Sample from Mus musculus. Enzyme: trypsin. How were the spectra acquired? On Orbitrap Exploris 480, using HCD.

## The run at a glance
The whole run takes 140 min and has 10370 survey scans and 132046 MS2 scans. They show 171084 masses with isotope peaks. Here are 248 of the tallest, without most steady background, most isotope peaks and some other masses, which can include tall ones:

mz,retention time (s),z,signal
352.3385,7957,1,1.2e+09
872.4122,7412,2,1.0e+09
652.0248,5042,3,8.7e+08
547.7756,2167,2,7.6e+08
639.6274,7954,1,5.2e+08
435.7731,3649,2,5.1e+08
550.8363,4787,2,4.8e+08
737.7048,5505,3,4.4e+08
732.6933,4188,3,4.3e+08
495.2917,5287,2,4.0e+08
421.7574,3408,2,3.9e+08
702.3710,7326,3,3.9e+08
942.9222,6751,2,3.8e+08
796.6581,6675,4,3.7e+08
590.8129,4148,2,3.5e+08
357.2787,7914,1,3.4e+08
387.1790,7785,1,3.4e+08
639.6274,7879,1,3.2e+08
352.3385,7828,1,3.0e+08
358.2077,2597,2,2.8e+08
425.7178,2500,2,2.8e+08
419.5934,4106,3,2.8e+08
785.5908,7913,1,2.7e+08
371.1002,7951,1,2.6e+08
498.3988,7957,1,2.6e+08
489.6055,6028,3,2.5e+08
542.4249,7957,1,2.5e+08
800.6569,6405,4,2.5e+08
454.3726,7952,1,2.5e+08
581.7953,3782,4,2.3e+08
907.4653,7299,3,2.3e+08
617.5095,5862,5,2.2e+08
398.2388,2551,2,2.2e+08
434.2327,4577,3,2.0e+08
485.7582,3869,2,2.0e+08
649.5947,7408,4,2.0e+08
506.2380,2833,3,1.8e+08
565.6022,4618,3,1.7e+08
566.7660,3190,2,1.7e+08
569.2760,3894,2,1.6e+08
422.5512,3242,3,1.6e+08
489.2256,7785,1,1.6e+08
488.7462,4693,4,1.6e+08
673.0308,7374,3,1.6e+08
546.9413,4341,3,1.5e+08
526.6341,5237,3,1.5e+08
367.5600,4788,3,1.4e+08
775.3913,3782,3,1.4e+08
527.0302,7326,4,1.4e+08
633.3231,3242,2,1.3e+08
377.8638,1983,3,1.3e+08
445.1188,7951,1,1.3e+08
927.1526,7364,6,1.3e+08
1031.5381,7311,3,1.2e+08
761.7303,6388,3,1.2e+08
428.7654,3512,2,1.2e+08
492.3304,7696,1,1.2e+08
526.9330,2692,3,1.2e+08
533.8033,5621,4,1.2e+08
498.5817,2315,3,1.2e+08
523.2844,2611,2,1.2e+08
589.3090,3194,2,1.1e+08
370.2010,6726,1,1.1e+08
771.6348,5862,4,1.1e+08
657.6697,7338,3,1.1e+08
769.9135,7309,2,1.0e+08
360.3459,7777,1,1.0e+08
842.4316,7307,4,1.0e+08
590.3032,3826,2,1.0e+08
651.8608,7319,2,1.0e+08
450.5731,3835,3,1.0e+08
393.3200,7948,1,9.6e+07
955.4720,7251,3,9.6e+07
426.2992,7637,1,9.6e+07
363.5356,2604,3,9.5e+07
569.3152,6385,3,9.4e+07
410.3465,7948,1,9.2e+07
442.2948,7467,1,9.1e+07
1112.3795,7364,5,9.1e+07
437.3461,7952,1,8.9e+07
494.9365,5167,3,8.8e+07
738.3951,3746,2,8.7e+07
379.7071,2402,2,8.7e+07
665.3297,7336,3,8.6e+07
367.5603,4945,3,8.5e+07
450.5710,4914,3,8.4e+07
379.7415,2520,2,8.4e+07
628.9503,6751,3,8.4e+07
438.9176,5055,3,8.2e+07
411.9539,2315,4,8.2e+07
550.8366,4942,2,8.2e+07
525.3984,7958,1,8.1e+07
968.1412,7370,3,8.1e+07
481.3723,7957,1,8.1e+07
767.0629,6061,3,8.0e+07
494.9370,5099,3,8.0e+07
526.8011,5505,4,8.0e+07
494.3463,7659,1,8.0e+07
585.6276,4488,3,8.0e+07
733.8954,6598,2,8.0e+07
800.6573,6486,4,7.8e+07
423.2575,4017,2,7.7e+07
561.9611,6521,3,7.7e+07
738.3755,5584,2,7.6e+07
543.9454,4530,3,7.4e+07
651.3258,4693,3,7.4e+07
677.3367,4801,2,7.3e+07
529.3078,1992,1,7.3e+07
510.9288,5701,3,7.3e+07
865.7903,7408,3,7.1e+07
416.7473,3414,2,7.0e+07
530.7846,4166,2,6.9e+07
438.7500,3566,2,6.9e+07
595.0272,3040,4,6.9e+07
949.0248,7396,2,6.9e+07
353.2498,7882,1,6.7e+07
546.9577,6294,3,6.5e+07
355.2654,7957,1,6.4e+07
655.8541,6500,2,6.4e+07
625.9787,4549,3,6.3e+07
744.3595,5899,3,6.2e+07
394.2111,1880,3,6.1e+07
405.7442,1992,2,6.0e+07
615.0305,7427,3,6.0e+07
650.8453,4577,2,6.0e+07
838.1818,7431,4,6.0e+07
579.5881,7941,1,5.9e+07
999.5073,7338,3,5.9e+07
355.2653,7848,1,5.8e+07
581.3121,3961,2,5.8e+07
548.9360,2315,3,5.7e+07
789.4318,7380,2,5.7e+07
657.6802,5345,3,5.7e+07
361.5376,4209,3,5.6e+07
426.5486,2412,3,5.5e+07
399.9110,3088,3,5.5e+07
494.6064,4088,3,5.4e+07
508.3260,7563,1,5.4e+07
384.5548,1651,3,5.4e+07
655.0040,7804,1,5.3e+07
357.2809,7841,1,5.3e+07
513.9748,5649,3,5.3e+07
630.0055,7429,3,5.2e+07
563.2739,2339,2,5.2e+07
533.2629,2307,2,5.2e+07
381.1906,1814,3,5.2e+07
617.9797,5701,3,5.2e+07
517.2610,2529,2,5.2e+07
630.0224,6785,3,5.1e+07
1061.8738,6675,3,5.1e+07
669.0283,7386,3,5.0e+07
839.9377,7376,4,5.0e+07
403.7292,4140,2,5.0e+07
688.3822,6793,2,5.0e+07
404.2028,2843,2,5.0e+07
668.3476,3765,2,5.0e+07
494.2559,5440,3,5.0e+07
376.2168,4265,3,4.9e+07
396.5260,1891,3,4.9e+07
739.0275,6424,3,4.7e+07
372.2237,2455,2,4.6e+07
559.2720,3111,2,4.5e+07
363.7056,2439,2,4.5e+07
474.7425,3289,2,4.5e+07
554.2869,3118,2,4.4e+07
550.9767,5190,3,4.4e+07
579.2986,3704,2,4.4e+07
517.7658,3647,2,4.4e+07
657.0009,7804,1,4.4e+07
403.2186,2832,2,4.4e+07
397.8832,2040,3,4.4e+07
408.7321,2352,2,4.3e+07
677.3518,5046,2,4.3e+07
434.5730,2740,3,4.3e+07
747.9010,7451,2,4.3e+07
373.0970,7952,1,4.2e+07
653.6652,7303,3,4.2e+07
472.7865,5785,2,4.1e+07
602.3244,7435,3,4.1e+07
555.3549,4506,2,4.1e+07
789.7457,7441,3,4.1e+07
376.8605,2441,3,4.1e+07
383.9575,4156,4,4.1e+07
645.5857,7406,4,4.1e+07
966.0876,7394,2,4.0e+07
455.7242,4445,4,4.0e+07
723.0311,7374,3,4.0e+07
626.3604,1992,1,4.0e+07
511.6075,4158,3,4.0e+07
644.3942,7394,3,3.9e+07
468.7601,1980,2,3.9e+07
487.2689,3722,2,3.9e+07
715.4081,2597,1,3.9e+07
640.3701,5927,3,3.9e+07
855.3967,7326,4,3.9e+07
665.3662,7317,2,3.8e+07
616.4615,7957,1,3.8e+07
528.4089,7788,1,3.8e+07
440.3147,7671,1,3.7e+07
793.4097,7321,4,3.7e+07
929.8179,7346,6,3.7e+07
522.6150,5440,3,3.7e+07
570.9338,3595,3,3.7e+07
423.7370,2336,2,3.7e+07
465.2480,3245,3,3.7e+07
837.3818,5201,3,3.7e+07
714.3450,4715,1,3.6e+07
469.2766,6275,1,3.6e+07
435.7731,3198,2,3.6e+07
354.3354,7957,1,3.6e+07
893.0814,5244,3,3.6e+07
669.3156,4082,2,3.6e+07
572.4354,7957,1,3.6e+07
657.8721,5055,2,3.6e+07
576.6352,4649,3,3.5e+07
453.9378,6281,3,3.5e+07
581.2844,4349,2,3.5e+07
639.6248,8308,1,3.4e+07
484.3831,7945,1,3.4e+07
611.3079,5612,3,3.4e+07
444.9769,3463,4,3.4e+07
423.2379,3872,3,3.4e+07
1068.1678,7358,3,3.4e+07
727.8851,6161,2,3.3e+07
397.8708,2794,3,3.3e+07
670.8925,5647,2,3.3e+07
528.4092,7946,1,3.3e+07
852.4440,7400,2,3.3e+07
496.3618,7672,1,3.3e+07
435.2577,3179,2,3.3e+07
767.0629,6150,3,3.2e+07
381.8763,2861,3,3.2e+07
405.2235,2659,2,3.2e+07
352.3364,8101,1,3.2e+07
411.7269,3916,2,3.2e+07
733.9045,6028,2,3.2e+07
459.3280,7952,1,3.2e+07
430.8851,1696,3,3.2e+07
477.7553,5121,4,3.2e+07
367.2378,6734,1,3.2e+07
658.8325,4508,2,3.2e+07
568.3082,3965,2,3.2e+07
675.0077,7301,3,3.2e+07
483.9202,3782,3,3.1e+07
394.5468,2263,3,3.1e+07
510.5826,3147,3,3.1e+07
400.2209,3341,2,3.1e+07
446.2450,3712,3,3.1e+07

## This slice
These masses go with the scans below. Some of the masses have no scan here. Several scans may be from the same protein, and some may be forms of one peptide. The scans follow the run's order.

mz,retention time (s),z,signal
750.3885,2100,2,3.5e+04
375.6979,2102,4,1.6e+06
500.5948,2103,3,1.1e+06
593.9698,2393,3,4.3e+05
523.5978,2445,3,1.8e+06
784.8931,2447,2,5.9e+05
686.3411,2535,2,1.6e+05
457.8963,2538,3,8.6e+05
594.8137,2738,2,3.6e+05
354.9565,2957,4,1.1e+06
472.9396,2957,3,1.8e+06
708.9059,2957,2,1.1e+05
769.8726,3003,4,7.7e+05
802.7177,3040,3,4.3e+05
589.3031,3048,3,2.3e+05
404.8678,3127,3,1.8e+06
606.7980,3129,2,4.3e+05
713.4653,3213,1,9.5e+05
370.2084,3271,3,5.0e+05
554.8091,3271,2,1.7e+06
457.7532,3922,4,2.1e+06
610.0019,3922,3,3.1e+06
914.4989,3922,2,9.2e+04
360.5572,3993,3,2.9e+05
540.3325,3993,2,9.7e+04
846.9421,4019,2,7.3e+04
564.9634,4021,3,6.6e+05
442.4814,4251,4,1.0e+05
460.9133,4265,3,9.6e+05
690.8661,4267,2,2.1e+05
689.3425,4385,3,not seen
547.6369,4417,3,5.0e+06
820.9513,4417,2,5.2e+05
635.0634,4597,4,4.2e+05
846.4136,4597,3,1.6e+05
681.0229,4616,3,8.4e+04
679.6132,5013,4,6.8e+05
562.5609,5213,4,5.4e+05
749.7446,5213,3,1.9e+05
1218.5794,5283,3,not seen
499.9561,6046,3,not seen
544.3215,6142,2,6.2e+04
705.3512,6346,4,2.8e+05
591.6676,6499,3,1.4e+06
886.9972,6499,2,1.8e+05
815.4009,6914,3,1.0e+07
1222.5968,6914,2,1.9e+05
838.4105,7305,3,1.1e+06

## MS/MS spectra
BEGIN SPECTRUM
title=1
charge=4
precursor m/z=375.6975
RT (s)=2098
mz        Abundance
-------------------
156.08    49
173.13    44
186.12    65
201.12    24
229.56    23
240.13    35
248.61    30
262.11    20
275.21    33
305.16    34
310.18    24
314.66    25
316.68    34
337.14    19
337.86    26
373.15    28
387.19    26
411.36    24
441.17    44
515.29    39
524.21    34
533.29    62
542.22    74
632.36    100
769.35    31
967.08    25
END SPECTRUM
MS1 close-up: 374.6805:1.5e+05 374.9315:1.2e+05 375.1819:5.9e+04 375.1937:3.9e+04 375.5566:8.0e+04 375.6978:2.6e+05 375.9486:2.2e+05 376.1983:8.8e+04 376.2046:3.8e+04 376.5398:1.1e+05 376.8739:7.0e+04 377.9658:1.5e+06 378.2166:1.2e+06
Top candidate: SSHETLNVVEEKK
Conf.: confident
From: Band 4.1-like protein 2 (Epb41l2, O70318)
Fragment matches:
275.21 → y2
316.68 → y5²⁺
441.17 → b4
515.29 → y4-H2O
524.21 → b5-H2O
533.29 → y4
542.22 → b5
632.36 → y5
769.35 → b7

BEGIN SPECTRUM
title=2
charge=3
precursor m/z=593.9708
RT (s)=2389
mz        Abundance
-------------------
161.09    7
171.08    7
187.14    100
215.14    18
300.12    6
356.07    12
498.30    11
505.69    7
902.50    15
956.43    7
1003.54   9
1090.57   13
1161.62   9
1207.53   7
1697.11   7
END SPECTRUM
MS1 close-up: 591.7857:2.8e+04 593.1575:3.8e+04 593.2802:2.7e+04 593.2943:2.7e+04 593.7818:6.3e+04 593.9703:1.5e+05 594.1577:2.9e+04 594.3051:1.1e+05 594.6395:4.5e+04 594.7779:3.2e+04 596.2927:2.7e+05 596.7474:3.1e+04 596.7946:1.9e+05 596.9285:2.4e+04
Top candidate: TITSESASTTTTTHITK
Conf.: probable
From: Band 4.1-like protein 2 (Epb41l2, O70318)
Fragment matches:
187.14 → a2
215.14 → b2
498.30 → y4
902.50 → y8
1003.54 → y9
1090.57 → y10
1161.62 → y11

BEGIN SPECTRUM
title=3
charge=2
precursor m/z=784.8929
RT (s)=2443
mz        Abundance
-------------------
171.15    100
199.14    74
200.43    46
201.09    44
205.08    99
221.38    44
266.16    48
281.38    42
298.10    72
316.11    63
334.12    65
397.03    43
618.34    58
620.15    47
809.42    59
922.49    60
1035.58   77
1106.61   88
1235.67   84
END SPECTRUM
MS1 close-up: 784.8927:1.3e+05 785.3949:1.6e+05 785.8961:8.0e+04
Top candidate: VVVHKETELAEEGE
Conf.: probable
From: Band 4.1-like protein 2 (Epb41l2, O70318)
Fragment matches:
171.15 → a2
199.14 → b2
201.09 → internal AE
205.08 → y2
266.16 → internal HK
316.11 → y3-H2O
334.12 → y3
618.34 → b11²⁺
922.49 → b8
1035.58 → b9
1106.61 → b10
1235.67 → b11

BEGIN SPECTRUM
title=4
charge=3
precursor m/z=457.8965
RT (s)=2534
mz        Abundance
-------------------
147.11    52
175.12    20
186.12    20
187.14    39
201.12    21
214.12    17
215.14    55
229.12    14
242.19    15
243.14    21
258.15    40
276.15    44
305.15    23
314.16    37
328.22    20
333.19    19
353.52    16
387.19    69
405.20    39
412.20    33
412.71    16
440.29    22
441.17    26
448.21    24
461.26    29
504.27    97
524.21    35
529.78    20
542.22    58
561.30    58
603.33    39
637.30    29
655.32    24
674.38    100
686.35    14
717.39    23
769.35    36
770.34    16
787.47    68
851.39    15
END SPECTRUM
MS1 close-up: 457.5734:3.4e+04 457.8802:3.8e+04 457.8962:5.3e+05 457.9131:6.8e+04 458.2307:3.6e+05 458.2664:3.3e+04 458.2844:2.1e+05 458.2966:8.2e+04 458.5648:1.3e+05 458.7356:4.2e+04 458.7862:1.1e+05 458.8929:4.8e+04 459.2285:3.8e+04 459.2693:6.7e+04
Compared with scan 1, this peptide measures about 128.09 Da lighter. The peaks in common include scan 1's b4, b5 and b7. Moved by the same mass: that scan's y2 to 147.11 (y1 here), y4 to 405.20 (y3 here), y5 to 504.27 (y4 here).
Top candidate: SSHETLNVVEEK
Conf.: confident
From: Band 4.1-like protein 2 (Epb41l2, O70318)
Fragment matches:
147.11 → y1
186.12 → internal NV-CO
187.14 → internal TL-CO
201.12 → internal VE-CO
214.12 → internal NV
215.14 → internal TL
229.12 → internal VE
258.15 → y2-H2O
276.15 → y2
387.19 → y3-H2O
405.20 → y3
441.17 → b4
504.27 → y4
524.21 → b5-H2O
542.22 → b5
603.33 → y5
637.30 → b6-H2O
655.32 → b6
717.39 → y6
769.35 → b7
851.39 → b8-NH3

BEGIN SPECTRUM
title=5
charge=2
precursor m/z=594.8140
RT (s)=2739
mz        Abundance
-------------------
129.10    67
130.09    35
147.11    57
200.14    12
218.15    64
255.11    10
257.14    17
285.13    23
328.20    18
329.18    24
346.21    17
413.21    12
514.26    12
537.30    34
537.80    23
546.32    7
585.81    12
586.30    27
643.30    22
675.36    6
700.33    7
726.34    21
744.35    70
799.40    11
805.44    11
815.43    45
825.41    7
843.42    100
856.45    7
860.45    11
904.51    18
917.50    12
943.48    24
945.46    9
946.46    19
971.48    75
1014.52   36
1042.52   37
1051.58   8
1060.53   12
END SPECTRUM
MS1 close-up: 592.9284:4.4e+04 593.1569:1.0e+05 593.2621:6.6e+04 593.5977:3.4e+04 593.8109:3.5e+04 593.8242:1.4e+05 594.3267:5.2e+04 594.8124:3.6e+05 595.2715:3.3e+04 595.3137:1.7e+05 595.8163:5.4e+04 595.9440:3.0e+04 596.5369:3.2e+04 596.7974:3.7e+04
Top candidate: DRLEETVQAK
Conf.: confident
From: Coronin-1A (Coro1a, O89053)
Fragment matches:
129.10 → y1-H2O
130.09 → y1-NH3
147.11 → y1
200.14 → y2-H2O
218.15 → y2
255.11 → b2-NH3
328.20 → y3-H2O
329.18 → y3-NH3
346.21 → y3
413.21 → b7-H2O²⁺
514.26 → b4
537.30 → y9²⁺
585.81 → parent-H2O²⁺
586.30 → parent-NH3²⁺
643.30 → b5
675.36 → y6
726.34 → b6-H2O
744.35 → b6
815.43 → a7
825.41 → b7-H2O
843.42 → b7
917.50 → y8
943.48 → a8
971.48 → b8
1014.52 → a9
1042.52 → b9

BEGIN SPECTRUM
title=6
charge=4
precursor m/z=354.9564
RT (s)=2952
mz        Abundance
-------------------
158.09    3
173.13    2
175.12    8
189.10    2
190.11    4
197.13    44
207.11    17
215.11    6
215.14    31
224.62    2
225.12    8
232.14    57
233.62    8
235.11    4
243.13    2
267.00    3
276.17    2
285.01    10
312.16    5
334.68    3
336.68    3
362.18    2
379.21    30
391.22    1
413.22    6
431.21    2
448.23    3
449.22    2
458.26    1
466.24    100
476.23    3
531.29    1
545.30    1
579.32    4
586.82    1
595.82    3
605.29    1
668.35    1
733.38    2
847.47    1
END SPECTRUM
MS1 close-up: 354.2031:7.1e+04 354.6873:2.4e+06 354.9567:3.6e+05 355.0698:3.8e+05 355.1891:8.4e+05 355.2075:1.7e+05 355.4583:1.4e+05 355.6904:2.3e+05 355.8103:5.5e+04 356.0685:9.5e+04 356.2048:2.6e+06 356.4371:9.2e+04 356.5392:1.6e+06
Top candidate: ILTDKLKEAETR
Conf.: probable
From: Isoform 2 of Tropomyosin alpha-3 chain (Tpm3, P21107-2) (or a close relative)
Fragment matches:
158.09 → y1-NH3
175.12 → y1
276.17 → y2
545.30 → y9²⁺
586.82 → y10-H2O²⁺
595.82 → y10²⁺
605.29 → y5
733.38 → y6

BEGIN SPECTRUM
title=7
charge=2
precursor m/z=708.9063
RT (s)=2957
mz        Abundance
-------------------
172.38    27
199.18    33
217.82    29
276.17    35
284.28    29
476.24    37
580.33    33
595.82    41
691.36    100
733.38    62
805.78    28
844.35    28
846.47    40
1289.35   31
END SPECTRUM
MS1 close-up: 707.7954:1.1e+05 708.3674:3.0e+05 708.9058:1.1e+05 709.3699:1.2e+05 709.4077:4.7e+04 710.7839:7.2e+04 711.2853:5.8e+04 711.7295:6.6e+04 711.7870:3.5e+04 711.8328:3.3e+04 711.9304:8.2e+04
The same neutral mass as scan 6, at another charge and at about the same time. The peaks in common include scan 6's y2, y6 and y10²⁺.
Top candidate: ILTDKLKEAETR
Conf.: probable
From: Isoform 2 of Tropomyosin alpha-3 chain (Tpm3, P21107-2) (or a close relative)
Fragment matches:
199.18 → a2
276.17 → y2
476.24 → y4
595.82 → y10²⁺
733.38 → y6
846.47 → y7

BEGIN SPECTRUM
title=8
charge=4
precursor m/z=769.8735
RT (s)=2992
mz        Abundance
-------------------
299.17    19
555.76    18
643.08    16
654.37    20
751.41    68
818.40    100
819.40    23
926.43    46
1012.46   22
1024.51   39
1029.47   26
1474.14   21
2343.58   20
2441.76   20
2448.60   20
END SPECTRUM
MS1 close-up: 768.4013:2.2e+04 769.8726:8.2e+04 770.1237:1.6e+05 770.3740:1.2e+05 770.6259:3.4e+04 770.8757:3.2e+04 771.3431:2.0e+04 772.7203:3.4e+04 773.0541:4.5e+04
Top candidate: AKEVENEQTPVSEPEEEKGSQPGPPVER
Conf.: possible
From: Band 4.1-like protein 2 (Epb41l2, O70318), if the peptide is right
Fragment matches:
299.17 → y5²⁺
751.41 → y7
818.40 → y15²⁺
926.43 → y17²⁺
1012.46 → b9-NH3
1024.51 → y19²⁺
1029.47 → b9

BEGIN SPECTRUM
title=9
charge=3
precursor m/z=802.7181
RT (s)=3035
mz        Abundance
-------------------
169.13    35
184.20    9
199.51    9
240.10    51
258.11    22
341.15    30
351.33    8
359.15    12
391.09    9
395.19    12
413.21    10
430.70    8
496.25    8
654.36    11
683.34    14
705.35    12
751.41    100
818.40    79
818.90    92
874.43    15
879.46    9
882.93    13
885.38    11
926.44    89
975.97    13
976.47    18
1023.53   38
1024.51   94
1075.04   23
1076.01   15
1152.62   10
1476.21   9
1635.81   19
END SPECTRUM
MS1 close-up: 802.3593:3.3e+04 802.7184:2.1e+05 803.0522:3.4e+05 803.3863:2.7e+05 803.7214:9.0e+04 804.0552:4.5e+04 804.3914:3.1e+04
Top candidate: EQTPVSEPEEEKGSQPGPPVER
Conf.: confident
From: Band 4.1-like protein 2 (Epb41l2, O70318)
Fragment matches:
240.10 → b2-H2O
258.11 → b2
341.15 → b3-H2O
359.15 → b3
413.21 → internal PVSE
654.36 → y6
683.34 → y19³⁺
705.35 → y13²⁺
751.41 → y7
818.40 → y15²⁺
818.90 → y15²⁺ iso1
879.46 → y8
882.93 → y16²⁺
926.44 → y17²⁺
975.97 → y18²⁺
976.47 → y18²⁺ iso1
1023.53 → y10
1024.51 → y19²⁺
1075.04 → y20²⁺
1635.81 → y15

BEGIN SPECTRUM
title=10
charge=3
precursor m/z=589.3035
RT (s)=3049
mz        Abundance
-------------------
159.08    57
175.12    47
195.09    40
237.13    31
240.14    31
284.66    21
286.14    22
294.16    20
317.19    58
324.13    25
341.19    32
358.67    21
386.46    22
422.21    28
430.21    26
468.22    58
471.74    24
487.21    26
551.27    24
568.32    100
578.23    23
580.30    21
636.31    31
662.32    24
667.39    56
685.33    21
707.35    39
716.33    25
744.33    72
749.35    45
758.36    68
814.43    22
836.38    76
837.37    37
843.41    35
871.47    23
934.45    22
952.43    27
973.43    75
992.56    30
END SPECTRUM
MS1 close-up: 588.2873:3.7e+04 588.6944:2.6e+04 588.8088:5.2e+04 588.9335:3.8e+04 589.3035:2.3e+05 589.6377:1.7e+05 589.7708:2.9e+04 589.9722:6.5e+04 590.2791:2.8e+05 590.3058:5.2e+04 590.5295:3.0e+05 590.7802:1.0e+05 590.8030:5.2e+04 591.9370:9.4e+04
Top candidate: TSHAAPAATSGFVGAVGHK
Conf.: probable
From: Peroxisomal multifunctional enzyme type 2 (Hsd17b4, P51660)
Fragment matches:
240.14 → internal AAP
294.16 → internal VGH
341.19 → y3
468.22 → b5
568.32 → y6
636.31 → b7
667.39 → y7
707.35 → b8
871.47 → y9

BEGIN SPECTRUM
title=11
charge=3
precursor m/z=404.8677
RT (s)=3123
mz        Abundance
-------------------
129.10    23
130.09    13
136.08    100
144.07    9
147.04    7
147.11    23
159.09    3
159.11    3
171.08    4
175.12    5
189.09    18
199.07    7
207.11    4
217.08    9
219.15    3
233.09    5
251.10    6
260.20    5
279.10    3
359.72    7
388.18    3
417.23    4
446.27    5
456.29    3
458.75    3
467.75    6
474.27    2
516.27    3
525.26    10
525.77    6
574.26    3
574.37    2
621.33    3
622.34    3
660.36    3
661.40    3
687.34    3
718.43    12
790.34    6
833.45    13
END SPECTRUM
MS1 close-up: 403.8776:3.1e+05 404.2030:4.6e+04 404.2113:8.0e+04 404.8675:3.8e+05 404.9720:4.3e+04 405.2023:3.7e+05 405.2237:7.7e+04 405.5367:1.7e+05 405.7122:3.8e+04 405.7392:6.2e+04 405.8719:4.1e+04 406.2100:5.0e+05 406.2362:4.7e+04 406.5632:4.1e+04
Top candidate: YDTDGSKWIK
Conf.: confident
From: Actin-related protein 3 (Actr3, Q99JY9)
Fragment matches:
129.10 → y1-H2O
130.09 → y1-NH3
136.08 → imm. Y
147.11 → y1
159.09 → imm. W
189.09 → internal DT-CO
199.07 → internal DT-H2O
217.08 → internal DT
251.10 → a2
260.20 → y2
279.10 → b2
359.72 → y6²⁺
388.18 → internal DGSK
417.23 → y7²⁺
446.27 → y3
458.75 → y8-H2O²⁺
467.75 → y8²⁺
516.27 → y9-H2O²⁺
525.26 → y9²⁺
574.37 → y4
661.40 → y5
718.43 → y6
833.45 → y7

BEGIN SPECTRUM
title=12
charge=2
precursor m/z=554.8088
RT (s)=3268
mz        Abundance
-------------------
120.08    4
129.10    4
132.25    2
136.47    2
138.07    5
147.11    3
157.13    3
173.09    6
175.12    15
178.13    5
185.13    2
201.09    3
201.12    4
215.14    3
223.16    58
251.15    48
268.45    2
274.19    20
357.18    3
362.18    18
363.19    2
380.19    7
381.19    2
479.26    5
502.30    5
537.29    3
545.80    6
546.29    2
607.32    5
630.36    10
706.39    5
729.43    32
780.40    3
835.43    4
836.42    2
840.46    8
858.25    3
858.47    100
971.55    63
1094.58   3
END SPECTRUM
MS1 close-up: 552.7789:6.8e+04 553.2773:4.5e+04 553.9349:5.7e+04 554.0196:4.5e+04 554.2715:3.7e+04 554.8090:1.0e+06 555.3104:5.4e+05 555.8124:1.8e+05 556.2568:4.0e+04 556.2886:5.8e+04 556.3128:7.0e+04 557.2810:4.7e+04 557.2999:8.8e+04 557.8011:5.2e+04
Top candidate: HLEVQVEVR
Conf.: confident
From: Band 4.1-like protein 2 (Epb41l2, O70318)
Fragment matches:
175.12 → y1
223.16 → a2
251.15 → b2
274.19 → y2
357.18 → internal EVQ
362.18 → b3-H2O
380.19 → b3
479.26 → b4
502.30 → y4
545.80 → parent-H2O²⁺
546.29 → parent-NH3²⁺
607.32 → b5
630.36 → y5
706.39 → b6
729.43 → y6
835.43 → b7
840.46 → y7-H2O
858.47 → y7
971.55 → y8

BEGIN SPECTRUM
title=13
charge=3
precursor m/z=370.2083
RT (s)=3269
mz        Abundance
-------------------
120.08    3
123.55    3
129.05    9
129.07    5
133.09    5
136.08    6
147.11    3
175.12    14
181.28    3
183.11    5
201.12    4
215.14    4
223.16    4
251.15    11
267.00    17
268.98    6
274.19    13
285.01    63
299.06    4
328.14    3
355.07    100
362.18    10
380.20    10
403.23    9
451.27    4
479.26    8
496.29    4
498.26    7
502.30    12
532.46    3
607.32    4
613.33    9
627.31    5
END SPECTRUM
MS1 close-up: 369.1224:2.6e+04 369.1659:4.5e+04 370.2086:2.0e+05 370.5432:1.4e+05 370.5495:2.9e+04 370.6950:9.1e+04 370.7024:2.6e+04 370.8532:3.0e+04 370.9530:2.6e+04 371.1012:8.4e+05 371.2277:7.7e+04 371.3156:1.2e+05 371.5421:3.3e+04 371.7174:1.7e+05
Same neutral mass as scan 12, at another charge and at about the same time. Recurring here: scan 12's b2, b3, b4, b5, y1, y2 and y4.
Top candidate: HLEVQVEVR
Conf.: confident
From: Band 4.1-like protein 2 (Epb41l2, O70318)
Fragment matches:
175.12 → y1
223.16 → a2
251.15 → b2
274.19 → y2
362.18 → b3-H2O
380.20 → b3
403.23 → y3
479.26 → b4
502.30 → y4
607.32 → b5
613.33 → y5-NH3

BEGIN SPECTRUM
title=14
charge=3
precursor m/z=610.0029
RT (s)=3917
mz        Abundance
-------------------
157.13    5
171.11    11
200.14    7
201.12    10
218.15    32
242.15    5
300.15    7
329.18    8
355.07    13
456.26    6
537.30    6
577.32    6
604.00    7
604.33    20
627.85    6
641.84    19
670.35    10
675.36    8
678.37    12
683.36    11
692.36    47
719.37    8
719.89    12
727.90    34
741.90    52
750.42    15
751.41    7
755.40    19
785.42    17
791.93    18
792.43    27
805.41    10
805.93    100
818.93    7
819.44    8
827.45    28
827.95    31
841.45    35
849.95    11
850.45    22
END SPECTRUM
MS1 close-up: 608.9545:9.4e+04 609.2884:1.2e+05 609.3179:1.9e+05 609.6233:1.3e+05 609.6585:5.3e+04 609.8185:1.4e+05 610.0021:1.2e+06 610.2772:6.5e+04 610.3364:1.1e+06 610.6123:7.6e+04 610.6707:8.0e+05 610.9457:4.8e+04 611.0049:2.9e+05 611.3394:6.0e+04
Top candidate: LQERLDRLEETVQAK
Conf.: confident
From: Coronin-1A (Coro1a, O89053)
Fragment matches:
200.14 → y2-H2O
201.12 → y2-NH3
218.15 → y2
242.15 → b2
329.18 → y3-NH3
456.26 → b7²⁺
537.30 → y9²⁺
577.32 → b9²⁺
604.00 → parent-H2O³⁺
604.33 → parent-NH3³⁺
641.84 → b10²⁺
683.36 → b11-H2O²⁺
692.36 → b11²⁺
741.90 → b12²⁺
755.40 → b6
785.42 → y13-NH3²⁺
805.93 → b13²⁺
841.45 → b14²⁺

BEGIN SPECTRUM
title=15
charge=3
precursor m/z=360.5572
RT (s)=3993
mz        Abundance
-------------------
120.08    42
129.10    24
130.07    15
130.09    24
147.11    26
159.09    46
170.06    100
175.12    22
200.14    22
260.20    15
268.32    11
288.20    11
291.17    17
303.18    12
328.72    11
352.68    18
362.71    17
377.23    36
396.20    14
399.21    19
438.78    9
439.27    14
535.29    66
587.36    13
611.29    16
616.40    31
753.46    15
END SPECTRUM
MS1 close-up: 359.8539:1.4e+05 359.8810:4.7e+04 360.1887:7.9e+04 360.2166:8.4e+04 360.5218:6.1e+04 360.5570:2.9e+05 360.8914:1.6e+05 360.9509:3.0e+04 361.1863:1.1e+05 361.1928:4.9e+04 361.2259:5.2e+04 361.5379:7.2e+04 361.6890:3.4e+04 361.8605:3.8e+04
Top candidate: VNIHAIATLK
Conf.: confident
From: Leucine-rich repeat-containing protein 40 (Lrrc40, Q9CRC8)
Fragment matches:
129.10 → y1-H2O
130.09 → y1-NH3
147.11 → y1
260.20 → y2
377.23 → y7²⁺
535.29 → b5
616.40 → y6
753.46 → y7

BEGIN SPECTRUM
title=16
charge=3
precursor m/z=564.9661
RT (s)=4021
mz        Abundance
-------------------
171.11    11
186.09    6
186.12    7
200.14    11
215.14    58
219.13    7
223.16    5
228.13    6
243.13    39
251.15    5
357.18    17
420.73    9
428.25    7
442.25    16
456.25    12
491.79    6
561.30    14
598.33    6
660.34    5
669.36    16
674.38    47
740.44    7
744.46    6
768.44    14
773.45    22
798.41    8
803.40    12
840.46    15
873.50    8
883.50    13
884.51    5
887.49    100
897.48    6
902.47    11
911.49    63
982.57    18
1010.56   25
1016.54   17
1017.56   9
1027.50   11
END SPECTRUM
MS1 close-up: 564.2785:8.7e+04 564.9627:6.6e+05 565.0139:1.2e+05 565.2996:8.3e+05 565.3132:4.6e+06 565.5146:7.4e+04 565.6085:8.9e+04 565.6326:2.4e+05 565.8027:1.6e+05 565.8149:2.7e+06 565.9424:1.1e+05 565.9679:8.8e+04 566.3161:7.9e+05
Top candidate: AVANYDSVEAGEKLVK
Conf.: probable
From: Peroxisomal multifunctional enzyme type 2 (Hsd17b4, P51660)
Fragment matches:
171.11 → b2
428.25 → y8-H2O²⁺
660.34 → y12-H2O²⁺
669.36 → y12²⁺
744.46 → y7
873.50 → y8

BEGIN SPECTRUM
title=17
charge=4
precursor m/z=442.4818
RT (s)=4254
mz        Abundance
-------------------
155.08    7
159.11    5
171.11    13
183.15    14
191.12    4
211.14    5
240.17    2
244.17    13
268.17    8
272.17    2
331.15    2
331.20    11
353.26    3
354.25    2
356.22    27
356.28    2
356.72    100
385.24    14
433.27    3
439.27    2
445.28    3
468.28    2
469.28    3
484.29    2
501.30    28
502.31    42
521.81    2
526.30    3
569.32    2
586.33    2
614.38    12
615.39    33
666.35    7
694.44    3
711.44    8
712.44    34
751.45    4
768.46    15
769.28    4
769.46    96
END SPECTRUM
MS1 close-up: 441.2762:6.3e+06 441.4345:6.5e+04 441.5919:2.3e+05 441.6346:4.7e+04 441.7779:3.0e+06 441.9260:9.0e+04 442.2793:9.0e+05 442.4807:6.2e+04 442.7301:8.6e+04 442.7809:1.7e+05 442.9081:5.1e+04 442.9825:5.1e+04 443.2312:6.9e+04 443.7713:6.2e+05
Top candidate: SDPSEQPSGLGPQLARK
Conf.: possible
From: Fucosyltransferase (FUT4, Q920V9), if the peptide is right
Fragment matches:
155.08 → internal GP
171.11 → internal GL
268.17 → internal LGP
356.72 → y6²⁺
385.24 → y7²⁺
469.28 → internal QLAR
615.39 → y5
712.44 → y6
769.46 → y7

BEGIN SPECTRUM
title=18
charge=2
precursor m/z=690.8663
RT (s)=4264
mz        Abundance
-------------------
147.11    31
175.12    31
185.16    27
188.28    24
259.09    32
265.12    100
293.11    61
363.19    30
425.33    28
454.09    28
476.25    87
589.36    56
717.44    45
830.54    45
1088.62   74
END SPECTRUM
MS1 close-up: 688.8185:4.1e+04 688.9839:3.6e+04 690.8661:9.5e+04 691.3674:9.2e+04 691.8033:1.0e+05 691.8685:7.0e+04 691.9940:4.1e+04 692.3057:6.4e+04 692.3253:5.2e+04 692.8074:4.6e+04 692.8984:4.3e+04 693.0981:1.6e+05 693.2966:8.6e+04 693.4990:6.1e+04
Top candidate: YEEEIKILTDK
Conf.: confident
From: Isoform 2 of Tropomyosin alpha-3 chain (Tpm3, P21107-2) (or a close relative)
Fragment matches:
147.11 → y1
259.09 → internal EE
265.12 → a2
293.11 → b2
363.19 → y3
589.36 → y5
717.44 → y6
830.54 → y7
1088.62 → y9

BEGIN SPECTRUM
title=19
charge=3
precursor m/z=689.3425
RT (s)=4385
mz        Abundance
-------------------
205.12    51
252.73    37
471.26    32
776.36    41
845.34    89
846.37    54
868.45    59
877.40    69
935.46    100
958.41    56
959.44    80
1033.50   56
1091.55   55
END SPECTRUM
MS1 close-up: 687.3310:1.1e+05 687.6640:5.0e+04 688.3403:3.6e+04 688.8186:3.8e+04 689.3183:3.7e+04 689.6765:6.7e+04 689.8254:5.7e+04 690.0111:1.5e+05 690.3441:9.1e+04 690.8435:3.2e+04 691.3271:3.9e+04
Top candidate: EERSVPTAYRMSGSPGVSR
Conf.: possible
From: Splicing factor, suppressor of white-apricot homolog (Sfswap, Q3USH5), if the peptide is right
Fragment matches:
776.36 → b14²⁺
877.40 → y9
1033.50 → b9

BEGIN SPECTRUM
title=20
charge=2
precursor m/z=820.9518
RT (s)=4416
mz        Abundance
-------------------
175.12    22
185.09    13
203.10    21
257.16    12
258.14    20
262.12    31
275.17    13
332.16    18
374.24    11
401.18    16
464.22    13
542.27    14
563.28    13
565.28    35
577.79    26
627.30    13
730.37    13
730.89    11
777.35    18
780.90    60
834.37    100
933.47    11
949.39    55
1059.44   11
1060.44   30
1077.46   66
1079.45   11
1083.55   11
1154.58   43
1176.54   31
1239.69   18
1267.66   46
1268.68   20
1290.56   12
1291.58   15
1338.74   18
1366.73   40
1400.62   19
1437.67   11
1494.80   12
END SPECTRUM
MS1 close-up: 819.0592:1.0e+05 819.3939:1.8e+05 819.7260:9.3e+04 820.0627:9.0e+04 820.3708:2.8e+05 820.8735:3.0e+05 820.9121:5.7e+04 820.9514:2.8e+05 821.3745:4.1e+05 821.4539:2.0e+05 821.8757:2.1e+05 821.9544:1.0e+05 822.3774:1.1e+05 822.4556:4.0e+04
Top candidate: LEEDVRNLNAIVQK
Conf.: probable
From: Coronin-1A (Coro1a, O89053)
Fragment matches:
257.16 → y2-H2O
258.14 → y2-NH3
275.17 → y2
374.24 → y3
542.27 → b9²⁺
577.79 → b10²⁺
1083.55 → b9
1154.58 → b10
1267.66 → b11
1338.74 → a12
1366.73 → b12
1494.80 → b13

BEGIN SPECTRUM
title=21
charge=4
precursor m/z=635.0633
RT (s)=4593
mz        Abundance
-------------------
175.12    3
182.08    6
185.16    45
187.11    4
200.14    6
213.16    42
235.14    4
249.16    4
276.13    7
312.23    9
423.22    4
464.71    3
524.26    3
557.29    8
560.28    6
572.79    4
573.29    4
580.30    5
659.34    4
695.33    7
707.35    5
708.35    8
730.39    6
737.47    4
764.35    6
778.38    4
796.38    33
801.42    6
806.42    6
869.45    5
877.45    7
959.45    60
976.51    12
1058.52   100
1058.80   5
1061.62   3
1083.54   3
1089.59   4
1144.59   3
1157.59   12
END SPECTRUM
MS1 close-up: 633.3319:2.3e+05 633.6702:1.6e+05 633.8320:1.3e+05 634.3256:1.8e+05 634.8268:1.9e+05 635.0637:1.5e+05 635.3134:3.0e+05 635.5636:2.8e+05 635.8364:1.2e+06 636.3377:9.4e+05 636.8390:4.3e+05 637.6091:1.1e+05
Top candidate: AKELDPTNM(ox)TYITNQAAVHFEK
Conf.: probable
From: Stress-induced-phosphoprotein 1 (Stip1, Q60864)
Fragment matches:
200.14 → b2
423.22 → y3
557.29 → b5
560.28 → y4
572.79 → y10²⁺
659.34 → y5
730.39 → y6
796.38 → b14-NH3²⁺
801.42 → y7
869.45 → b8
1144.59 → y10

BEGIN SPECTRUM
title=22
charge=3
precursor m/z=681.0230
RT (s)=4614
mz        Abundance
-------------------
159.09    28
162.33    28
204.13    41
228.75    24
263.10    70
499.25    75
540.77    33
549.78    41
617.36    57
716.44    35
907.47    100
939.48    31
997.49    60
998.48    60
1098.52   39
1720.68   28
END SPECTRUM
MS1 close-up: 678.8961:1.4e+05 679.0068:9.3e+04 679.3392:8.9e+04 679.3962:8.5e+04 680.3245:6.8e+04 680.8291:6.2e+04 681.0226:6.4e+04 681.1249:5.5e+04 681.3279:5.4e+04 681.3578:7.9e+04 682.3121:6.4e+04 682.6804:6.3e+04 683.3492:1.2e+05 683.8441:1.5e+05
Top candidate: VQELRPESGEEAVTLVER
Conf.: possible
From: Zinc finger protein 263 (Znf263, Q8CF60), if the peptide is right
Fragment matches:
617.36 → y5
716.44 → y6
907.47 → y16²⁺
939.48 → b8

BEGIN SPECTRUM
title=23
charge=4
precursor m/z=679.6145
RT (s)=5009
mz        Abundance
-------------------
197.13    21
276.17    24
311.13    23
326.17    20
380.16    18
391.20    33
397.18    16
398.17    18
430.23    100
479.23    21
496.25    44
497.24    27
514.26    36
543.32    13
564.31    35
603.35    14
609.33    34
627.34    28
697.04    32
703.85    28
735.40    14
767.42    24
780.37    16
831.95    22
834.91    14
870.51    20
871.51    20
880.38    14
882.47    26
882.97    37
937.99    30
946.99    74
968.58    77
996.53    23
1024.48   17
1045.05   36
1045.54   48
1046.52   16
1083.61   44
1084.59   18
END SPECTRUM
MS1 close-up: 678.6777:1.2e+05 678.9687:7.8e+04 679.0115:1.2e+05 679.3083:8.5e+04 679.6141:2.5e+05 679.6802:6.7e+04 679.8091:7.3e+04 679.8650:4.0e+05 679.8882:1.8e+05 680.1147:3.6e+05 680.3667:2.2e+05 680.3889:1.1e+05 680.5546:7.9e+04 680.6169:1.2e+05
Top candidate: QAGASVLPVETEAQEHVVAQKLPGEK
Conf.: probable
From: Band 4.1-like protein 2 (Epb41l2, O70318)
Fragment matches:
197.13 → internal PV
311.13 → b4-NH3
326.17 → internal PVE
397.18 → b5-H2O
398.17 → b5-NH3
430.23 → y4
496.25 → b6-H2O
497.24 → b6-NH3
514.26 → b6
543.32 → y5
603.35 → y11²⁺
609.33 → b7-H2O
627.34 → b7
697.04 → y19³⁺
767.42 → y14²⁺
831.95 → y15²⁺
870.51 → y8
871.51 → y8 iso1
882.47 → y16²⁺
882.97 → y16²⁺ iso1
937.99 → y17-H2O²⁺
946.99 → y17²⁺
996.53 → y18²⁺
1045.05 → y19²⁺

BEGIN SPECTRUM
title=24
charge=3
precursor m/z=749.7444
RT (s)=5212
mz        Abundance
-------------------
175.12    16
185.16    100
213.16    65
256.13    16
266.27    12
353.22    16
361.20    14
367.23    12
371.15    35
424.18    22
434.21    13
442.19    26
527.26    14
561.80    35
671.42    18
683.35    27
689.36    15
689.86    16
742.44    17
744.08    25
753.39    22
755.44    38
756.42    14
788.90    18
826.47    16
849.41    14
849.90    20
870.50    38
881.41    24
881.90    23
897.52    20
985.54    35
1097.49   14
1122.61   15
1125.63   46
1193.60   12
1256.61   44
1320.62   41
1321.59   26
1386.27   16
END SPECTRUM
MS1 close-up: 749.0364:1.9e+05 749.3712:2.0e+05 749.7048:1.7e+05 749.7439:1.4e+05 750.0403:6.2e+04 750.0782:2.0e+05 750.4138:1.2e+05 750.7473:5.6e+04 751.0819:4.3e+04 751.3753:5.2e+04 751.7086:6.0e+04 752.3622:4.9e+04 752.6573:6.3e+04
Top candidate: RIVITGDAALDHDQALAQAIR
Conf.: probable
From: Band 4.1-like protein 2 (Epb41l2, O70318)
Fragment matches:
175.12 → y1
561.80 → y10²⁺
671.42 → y6
689.36 → b13²⁺
689.86 → b13²⁺ iso1
742.44 → y7
744.08 → parent-NH3³⁺
753.39 → b14²⁺
755.44 → b7
788.90 → b15²⁺
826.47 → b8
870.50 → y8
897.52 → b9
985.54 → y9
1122.61 → y10
1125.63 → b11

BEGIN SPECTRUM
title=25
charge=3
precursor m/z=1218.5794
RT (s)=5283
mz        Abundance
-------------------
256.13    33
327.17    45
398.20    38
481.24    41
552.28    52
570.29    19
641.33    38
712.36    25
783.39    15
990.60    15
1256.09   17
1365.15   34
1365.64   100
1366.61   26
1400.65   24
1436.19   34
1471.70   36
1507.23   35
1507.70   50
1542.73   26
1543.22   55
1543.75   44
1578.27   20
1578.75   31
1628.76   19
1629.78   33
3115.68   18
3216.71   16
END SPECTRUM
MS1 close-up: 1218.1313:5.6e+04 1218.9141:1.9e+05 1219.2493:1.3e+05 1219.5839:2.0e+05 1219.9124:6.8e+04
Top candidate: (ac)-AAAAATAAAAAAPSGGGGGGEEERLEEKSEDQDLQGLR
Conf.: probable
From: Isoform B of Methyl-CpG-binding protein 2 (Mecp2, Q9Z2D6-2) (or a close relative)
Fragment matches:
256.13 → b3
327.17 → b4
398.20 → b5
481.24 → b6-H2O
552.28 → b7-H2O
570.29 → b7
641.33 → b8
712.36 → b9
783.39 → b10
1365.15 → y26²⁺
1400.65 → y27²⁺
1436.19 → y28²⁺
1471.70 → y29²⁺
1507.23 → y30²⁺
1542.73 → y31²⁺
1543.22 → y31²⁺ iso1
1578.27 → y32²⁺
1628.76 → y33²⁺

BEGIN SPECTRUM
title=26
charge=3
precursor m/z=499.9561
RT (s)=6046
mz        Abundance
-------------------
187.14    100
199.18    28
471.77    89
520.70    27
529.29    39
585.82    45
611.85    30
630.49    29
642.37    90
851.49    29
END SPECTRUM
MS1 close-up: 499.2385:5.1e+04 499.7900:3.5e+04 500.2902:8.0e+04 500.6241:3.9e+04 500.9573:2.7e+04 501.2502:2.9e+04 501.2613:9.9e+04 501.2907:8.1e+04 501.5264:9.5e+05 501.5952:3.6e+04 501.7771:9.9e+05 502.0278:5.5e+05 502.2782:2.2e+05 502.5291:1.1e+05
Top candidate: TLLLDGNPFRVPR
Conf.: probable
From: Leucine-rich repeat-containing protein 40 (Lrrc40, Q9CRC8)
Fragment matches:
187.14 → a2
471.77 → y8²⁺
529.29 → y9²⁺
585.82 → y10²⁺
642.37 → y11²⁺

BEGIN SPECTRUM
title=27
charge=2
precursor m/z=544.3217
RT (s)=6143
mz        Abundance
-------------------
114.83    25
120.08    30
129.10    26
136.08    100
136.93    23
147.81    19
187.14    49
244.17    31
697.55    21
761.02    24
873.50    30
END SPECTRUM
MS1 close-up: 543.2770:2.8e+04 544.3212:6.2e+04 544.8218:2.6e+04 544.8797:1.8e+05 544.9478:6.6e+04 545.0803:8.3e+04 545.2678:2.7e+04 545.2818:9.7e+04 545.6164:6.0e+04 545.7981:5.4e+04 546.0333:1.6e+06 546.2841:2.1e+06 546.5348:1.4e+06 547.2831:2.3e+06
Top candidate: KTVTTIAEPK
Conf.: possible
From: A kinase (PRKA) anchor protein 14 (Akap14, Q3V0I7), if the peptide is right
Fragment matches:
129.10 → y1-H2O
244.17 → y2

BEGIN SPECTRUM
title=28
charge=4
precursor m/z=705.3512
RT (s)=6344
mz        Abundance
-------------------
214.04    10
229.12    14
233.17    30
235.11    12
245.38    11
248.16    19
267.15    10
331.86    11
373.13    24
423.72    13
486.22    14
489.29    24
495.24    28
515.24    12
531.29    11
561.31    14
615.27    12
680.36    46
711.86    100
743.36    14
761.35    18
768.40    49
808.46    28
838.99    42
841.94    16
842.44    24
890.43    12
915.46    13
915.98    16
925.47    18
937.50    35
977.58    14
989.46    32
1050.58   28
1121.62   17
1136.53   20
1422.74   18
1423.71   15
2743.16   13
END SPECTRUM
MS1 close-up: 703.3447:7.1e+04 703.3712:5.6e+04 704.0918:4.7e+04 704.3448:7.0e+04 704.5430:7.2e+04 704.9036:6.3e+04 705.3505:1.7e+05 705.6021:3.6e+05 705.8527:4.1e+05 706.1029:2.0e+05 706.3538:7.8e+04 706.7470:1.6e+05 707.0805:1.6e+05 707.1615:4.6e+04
Top candidate: VM(ox)KGVDDLDFFIGDEAIEKPTYATK
Conf.: confident
From: Actin-related protein 3 (Actr3, Q99JY9)
Fragment matches:
235.11 → internal YA
248.16 → y2
373.13 → internal GDEA
495.24 → b9²⁺
531.29 → b5
561.31 → y10²⁺
680.36 → y6
711.86 → y13²⁺
761.35 → b7
768.40 → y14²⁺
808.46 → y7
841.94 → y15²⁺
842.44 → y15²⁺ iso1
915.46 → y16²⁺
925.47 → b9-CH4SO
937.50 → y8
989.46 → b9
1050.58 → y9
1121.62 → y10
1136.53 → b10
1422.74 → y13

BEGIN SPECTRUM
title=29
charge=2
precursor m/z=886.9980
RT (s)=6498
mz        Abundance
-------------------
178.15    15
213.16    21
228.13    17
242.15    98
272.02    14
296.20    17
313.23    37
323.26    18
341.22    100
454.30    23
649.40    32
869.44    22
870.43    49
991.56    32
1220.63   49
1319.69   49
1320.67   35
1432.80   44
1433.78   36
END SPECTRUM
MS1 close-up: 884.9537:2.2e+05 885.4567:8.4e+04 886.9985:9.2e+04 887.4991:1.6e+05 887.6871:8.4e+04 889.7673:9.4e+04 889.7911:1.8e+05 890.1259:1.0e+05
Top candidate: GALVIVNDLGGDFKGIGK
Conf.: probable
From: Peroxisomal multifunctional enzyme type 2 (Hsd17b4, P51660)
Fragment matches:
213.16 → internal LV
228.13 → internal LGG
242.15 → b3
313.23 → a4
341.22 → b4
454.30 → b5
649.40 → y6
991.56 → y10
1220.63 → y12
1319.69 → y13
1432.80 → y14

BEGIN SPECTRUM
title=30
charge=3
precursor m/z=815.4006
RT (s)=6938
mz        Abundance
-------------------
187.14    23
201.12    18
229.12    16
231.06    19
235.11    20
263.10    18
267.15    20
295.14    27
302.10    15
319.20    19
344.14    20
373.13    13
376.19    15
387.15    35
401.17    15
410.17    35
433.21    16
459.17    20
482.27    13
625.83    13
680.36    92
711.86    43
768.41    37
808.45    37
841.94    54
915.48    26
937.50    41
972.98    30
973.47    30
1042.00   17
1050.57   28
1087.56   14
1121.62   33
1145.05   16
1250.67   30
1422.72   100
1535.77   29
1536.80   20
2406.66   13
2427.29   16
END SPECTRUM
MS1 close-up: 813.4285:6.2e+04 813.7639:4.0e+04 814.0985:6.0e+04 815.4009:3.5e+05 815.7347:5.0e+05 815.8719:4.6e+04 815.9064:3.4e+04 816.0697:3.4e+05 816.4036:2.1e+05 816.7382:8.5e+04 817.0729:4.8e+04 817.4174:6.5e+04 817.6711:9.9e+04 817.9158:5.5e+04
Compared with scan 28, the neutral mass is about 374.20 Da lighter. The peaks in common include scan 28's y8, y9, y10, y13, y13²⁺, y14²⁺, y15²⁺ and y16²⁺. Shifted by that mass: scan 28's b7 to 387.15 (b4 here).
Top candidate: GVDDLDFFIGDEAIEKPTYATK
Conf.: confident
From: Actin-related protein 3 (Actr3, Q99JY9)
Fragment matches:
201.12 → internal DL-CO
229.12 → internal DL
231.06 → internal DD
235.11 → internal YA
263.10 → internal DF
267.15 → internal FF-CO
295.14 → internal FF
302.10 → internal GDE
319.20 → y3
344.14 → internal DDL
373.13 → internal GDEA
376.19 → internal LDF
387.15 → b4
410.17 → internal DFF
433.21 → internal FIGD
459.17 → internal DDLD
482.27 → y4
625.83 → y11²⁺
680.36 → y6
711.86 → y13²⁺
768.41 → y14²⁺
808.45 → y7
841.94 → y15²⁺
915.48 → y16²⁺
937.50 → y8
972.98 → y17²⁺
973.47 → b18-NH3²⁺
1050.57 → y9
1121.62 → y10
1250.67 → y11
1422.72 → y13
1535.77 → y14

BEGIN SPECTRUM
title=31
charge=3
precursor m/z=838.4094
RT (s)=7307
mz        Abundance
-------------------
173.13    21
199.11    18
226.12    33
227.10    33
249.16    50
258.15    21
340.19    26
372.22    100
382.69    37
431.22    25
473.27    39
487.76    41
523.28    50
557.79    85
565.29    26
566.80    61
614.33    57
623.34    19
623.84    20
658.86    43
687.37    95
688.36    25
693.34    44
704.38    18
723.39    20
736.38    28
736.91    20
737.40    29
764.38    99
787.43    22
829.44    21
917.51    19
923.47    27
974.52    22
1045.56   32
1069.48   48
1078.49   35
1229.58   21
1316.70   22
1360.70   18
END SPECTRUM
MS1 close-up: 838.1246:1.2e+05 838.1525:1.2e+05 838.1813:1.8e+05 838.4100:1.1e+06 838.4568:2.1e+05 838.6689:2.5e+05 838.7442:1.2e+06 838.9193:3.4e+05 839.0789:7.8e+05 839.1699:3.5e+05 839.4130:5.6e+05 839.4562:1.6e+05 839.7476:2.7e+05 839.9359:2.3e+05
Top candidate: SRQDSILSSFTHYTSEGDGSLLL
Conf.: possible
From: CX3C chemokine receptor 1 (Cx3cr1, Q9Z0D9), if the peptide is right
Fragment matches:
1069.48 → b20-H2O²⁺
1078.49 → b20²⁺

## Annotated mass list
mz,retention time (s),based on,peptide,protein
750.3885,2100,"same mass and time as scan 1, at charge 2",SSHETLNVVEEKK,Epb41l2
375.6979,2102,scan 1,SSHETLNVVEEKK,Epb41l2
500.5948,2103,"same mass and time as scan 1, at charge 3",SSHETLNVVEEKK,Epb41l2
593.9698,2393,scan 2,TITSESASTTTTTHITK,Epb41l2
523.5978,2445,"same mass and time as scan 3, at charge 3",VVVHKETELAEEGE,Epb41l2
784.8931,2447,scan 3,VVVHKETELAEEGE,Epb41l2
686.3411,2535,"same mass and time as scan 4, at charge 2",SSHETLNVVEEK,Epb41l2
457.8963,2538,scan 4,SSHETLNVVEEK,Epb41l2
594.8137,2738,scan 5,DRLEETVQAK,Coro1a
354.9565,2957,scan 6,ILTDKLKEAETR,Tpm3 (or a close relative)
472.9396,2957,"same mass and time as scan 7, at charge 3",ILTDKLKEAETR,Tpm3 (or a close relative)
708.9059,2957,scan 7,ILTDKLKEAETR,Tpm3 (or a close relative)
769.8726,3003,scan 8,AKEVENEQTPVSEPEEEKGSQPGPPVER (uncertain),"Epb41l2, if the peptide is right"
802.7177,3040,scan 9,EQTPVSEPEEEKGSQPGPPVER,Epb41l2
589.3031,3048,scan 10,TSHAAPAATSGFVGAVGHK,Hsd17b4
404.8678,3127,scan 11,YDTDGSKWIK,Actr3
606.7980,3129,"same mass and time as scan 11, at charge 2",YDTDGSKWIK,Actr3
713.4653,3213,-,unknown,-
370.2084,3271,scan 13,HLEVQVEVR,Epb41l2
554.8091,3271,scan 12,HLEVQVEVR,Epb41l2
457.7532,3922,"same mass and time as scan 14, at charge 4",LQERLDRLEETVQAK,Coro1a
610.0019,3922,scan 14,LQERLDRLEETVQAK,Coro1a
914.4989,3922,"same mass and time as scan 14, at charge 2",LQERLDRLEETVQAK,Coro1a
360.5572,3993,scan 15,VNIHAIATLK,Lrrc40
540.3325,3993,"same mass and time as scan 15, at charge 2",VNIHAIATLK,Lrrc40
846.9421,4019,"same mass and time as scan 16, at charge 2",AVANYDSVEAGEKLVK,Hsd17b4
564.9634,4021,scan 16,AVANYDSVEAGEKLVK,Hsd17b4
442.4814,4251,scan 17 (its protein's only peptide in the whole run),SDPSEQPSGLGPQLARK (uncertain),"FUT4, if the peptide is right (rests on one peptide)"
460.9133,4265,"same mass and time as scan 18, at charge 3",YEEEIKILTDK,Tpm3 (or a close relative)
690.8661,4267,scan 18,YEEEIKILTDK,Tpm3 (or a close relative)
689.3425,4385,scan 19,EERSVPTAYRMSGSPGVSR (uncertain),"Sfswap, if the peptide is right"
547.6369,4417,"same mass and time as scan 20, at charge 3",LEEDVRNLNAIVQK,Coro1a
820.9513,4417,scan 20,LEEDVRNLNAIVQK,Coro1a
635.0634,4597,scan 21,AKELDPTNM(ox)TYITNQAAVHFEK,Stip1
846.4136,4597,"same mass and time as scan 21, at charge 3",AKELDPTNM(ox)TYITNQAAVHFEK,Stip1
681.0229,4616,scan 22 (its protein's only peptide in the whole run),VQELRPESGEEAVTLVER (uncertain),"Znf263, if the peptide is right (rests on one peptide)"
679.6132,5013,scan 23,QAGASVLPVETEAQEHVVAQKLPGEK,Epb41l2
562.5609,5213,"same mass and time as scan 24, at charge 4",RIVITGDAALDHDQALAQAIR,Epb41l2
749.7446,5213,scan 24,RIVITGDAALDHDQALAQAIR,Epb41l2
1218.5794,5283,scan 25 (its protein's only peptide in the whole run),(ac)-AAAAATAAAAAAPSGGGGGGEEERLEEKSEDQDLQGLR,Mecp2 (or a close relative) (rests on one peptide)
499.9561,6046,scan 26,TLLLDGNPFRVPR,Lrrc40
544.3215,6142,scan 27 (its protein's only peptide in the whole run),KTVTTIAEPK (uncertain),"Akap14, if the peptide is right (rests on one peptide)"
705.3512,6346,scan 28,VM(ox)KGVDDLDFFIGDEAIEKPTYATK,Actr3
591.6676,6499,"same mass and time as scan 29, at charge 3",GALVIVNDLGGDFKGIGK,Hsd17b4
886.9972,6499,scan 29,GALVIVNDLGGDFKGIGK,Hsd17b4
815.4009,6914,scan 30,GVDDLDFFIGDEAIEKPTYATK,Actr3
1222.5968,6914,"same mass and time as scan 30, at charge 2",GVDDLDFFIGDEAIEKPTYATK,Actr3
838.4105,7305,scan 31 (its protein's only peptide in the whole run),SRQDSILSSFTHYTSEGDGSLLL (uncertain),"Cx3cr1, if the peptide is right (rests on one peptide)"

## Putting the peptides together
- Scans 1, 2, 3, 4, 9, 12, 13, 23 and 24: 8 peptides of Band 4.1-like protein 2 (Epb41l2, O70318). These scans cover residues 33-54, 136-144, 665-677, 785-810, 910-926, 940-960 and 974-987 of its 988 residues. Scan 8 may belong here too.
- Scans 5, 14 and 20: 3 peptides of Coronin-1A (Coro1a, O89053). These scans cover residues 433-461 of its 461 residues.
- Scans 6, 7 and 18: 2 peptides of Isoform 2 of Tropomyosin alpha-3 chain (Tpm3, P21107-2). These scans cover residues 185-202 of its 248 residues. Each could also come from a close relative.
- Scans 10, 16 and 29: 3 peptides of Peroxisomal multifunctional enzyme type 2 (Hsd17b4, P51660). These scans cover residues 33-50, 69-84 and 312-330 of its 735 residues.
- Scans 11, 28 and 30: 3 peptides of Actin-related protein 3 (Actr3, Q99JY9). These scans cover residues 51-75 and 245-254 of its 418 residues.
- Scans 15 and 26: 2 peptides of Leucine-rich repeat-containing protein 40 (Lrrc40, Q9CRC8). These scans cover residues 393-402 and 569-581 of its 602 residues.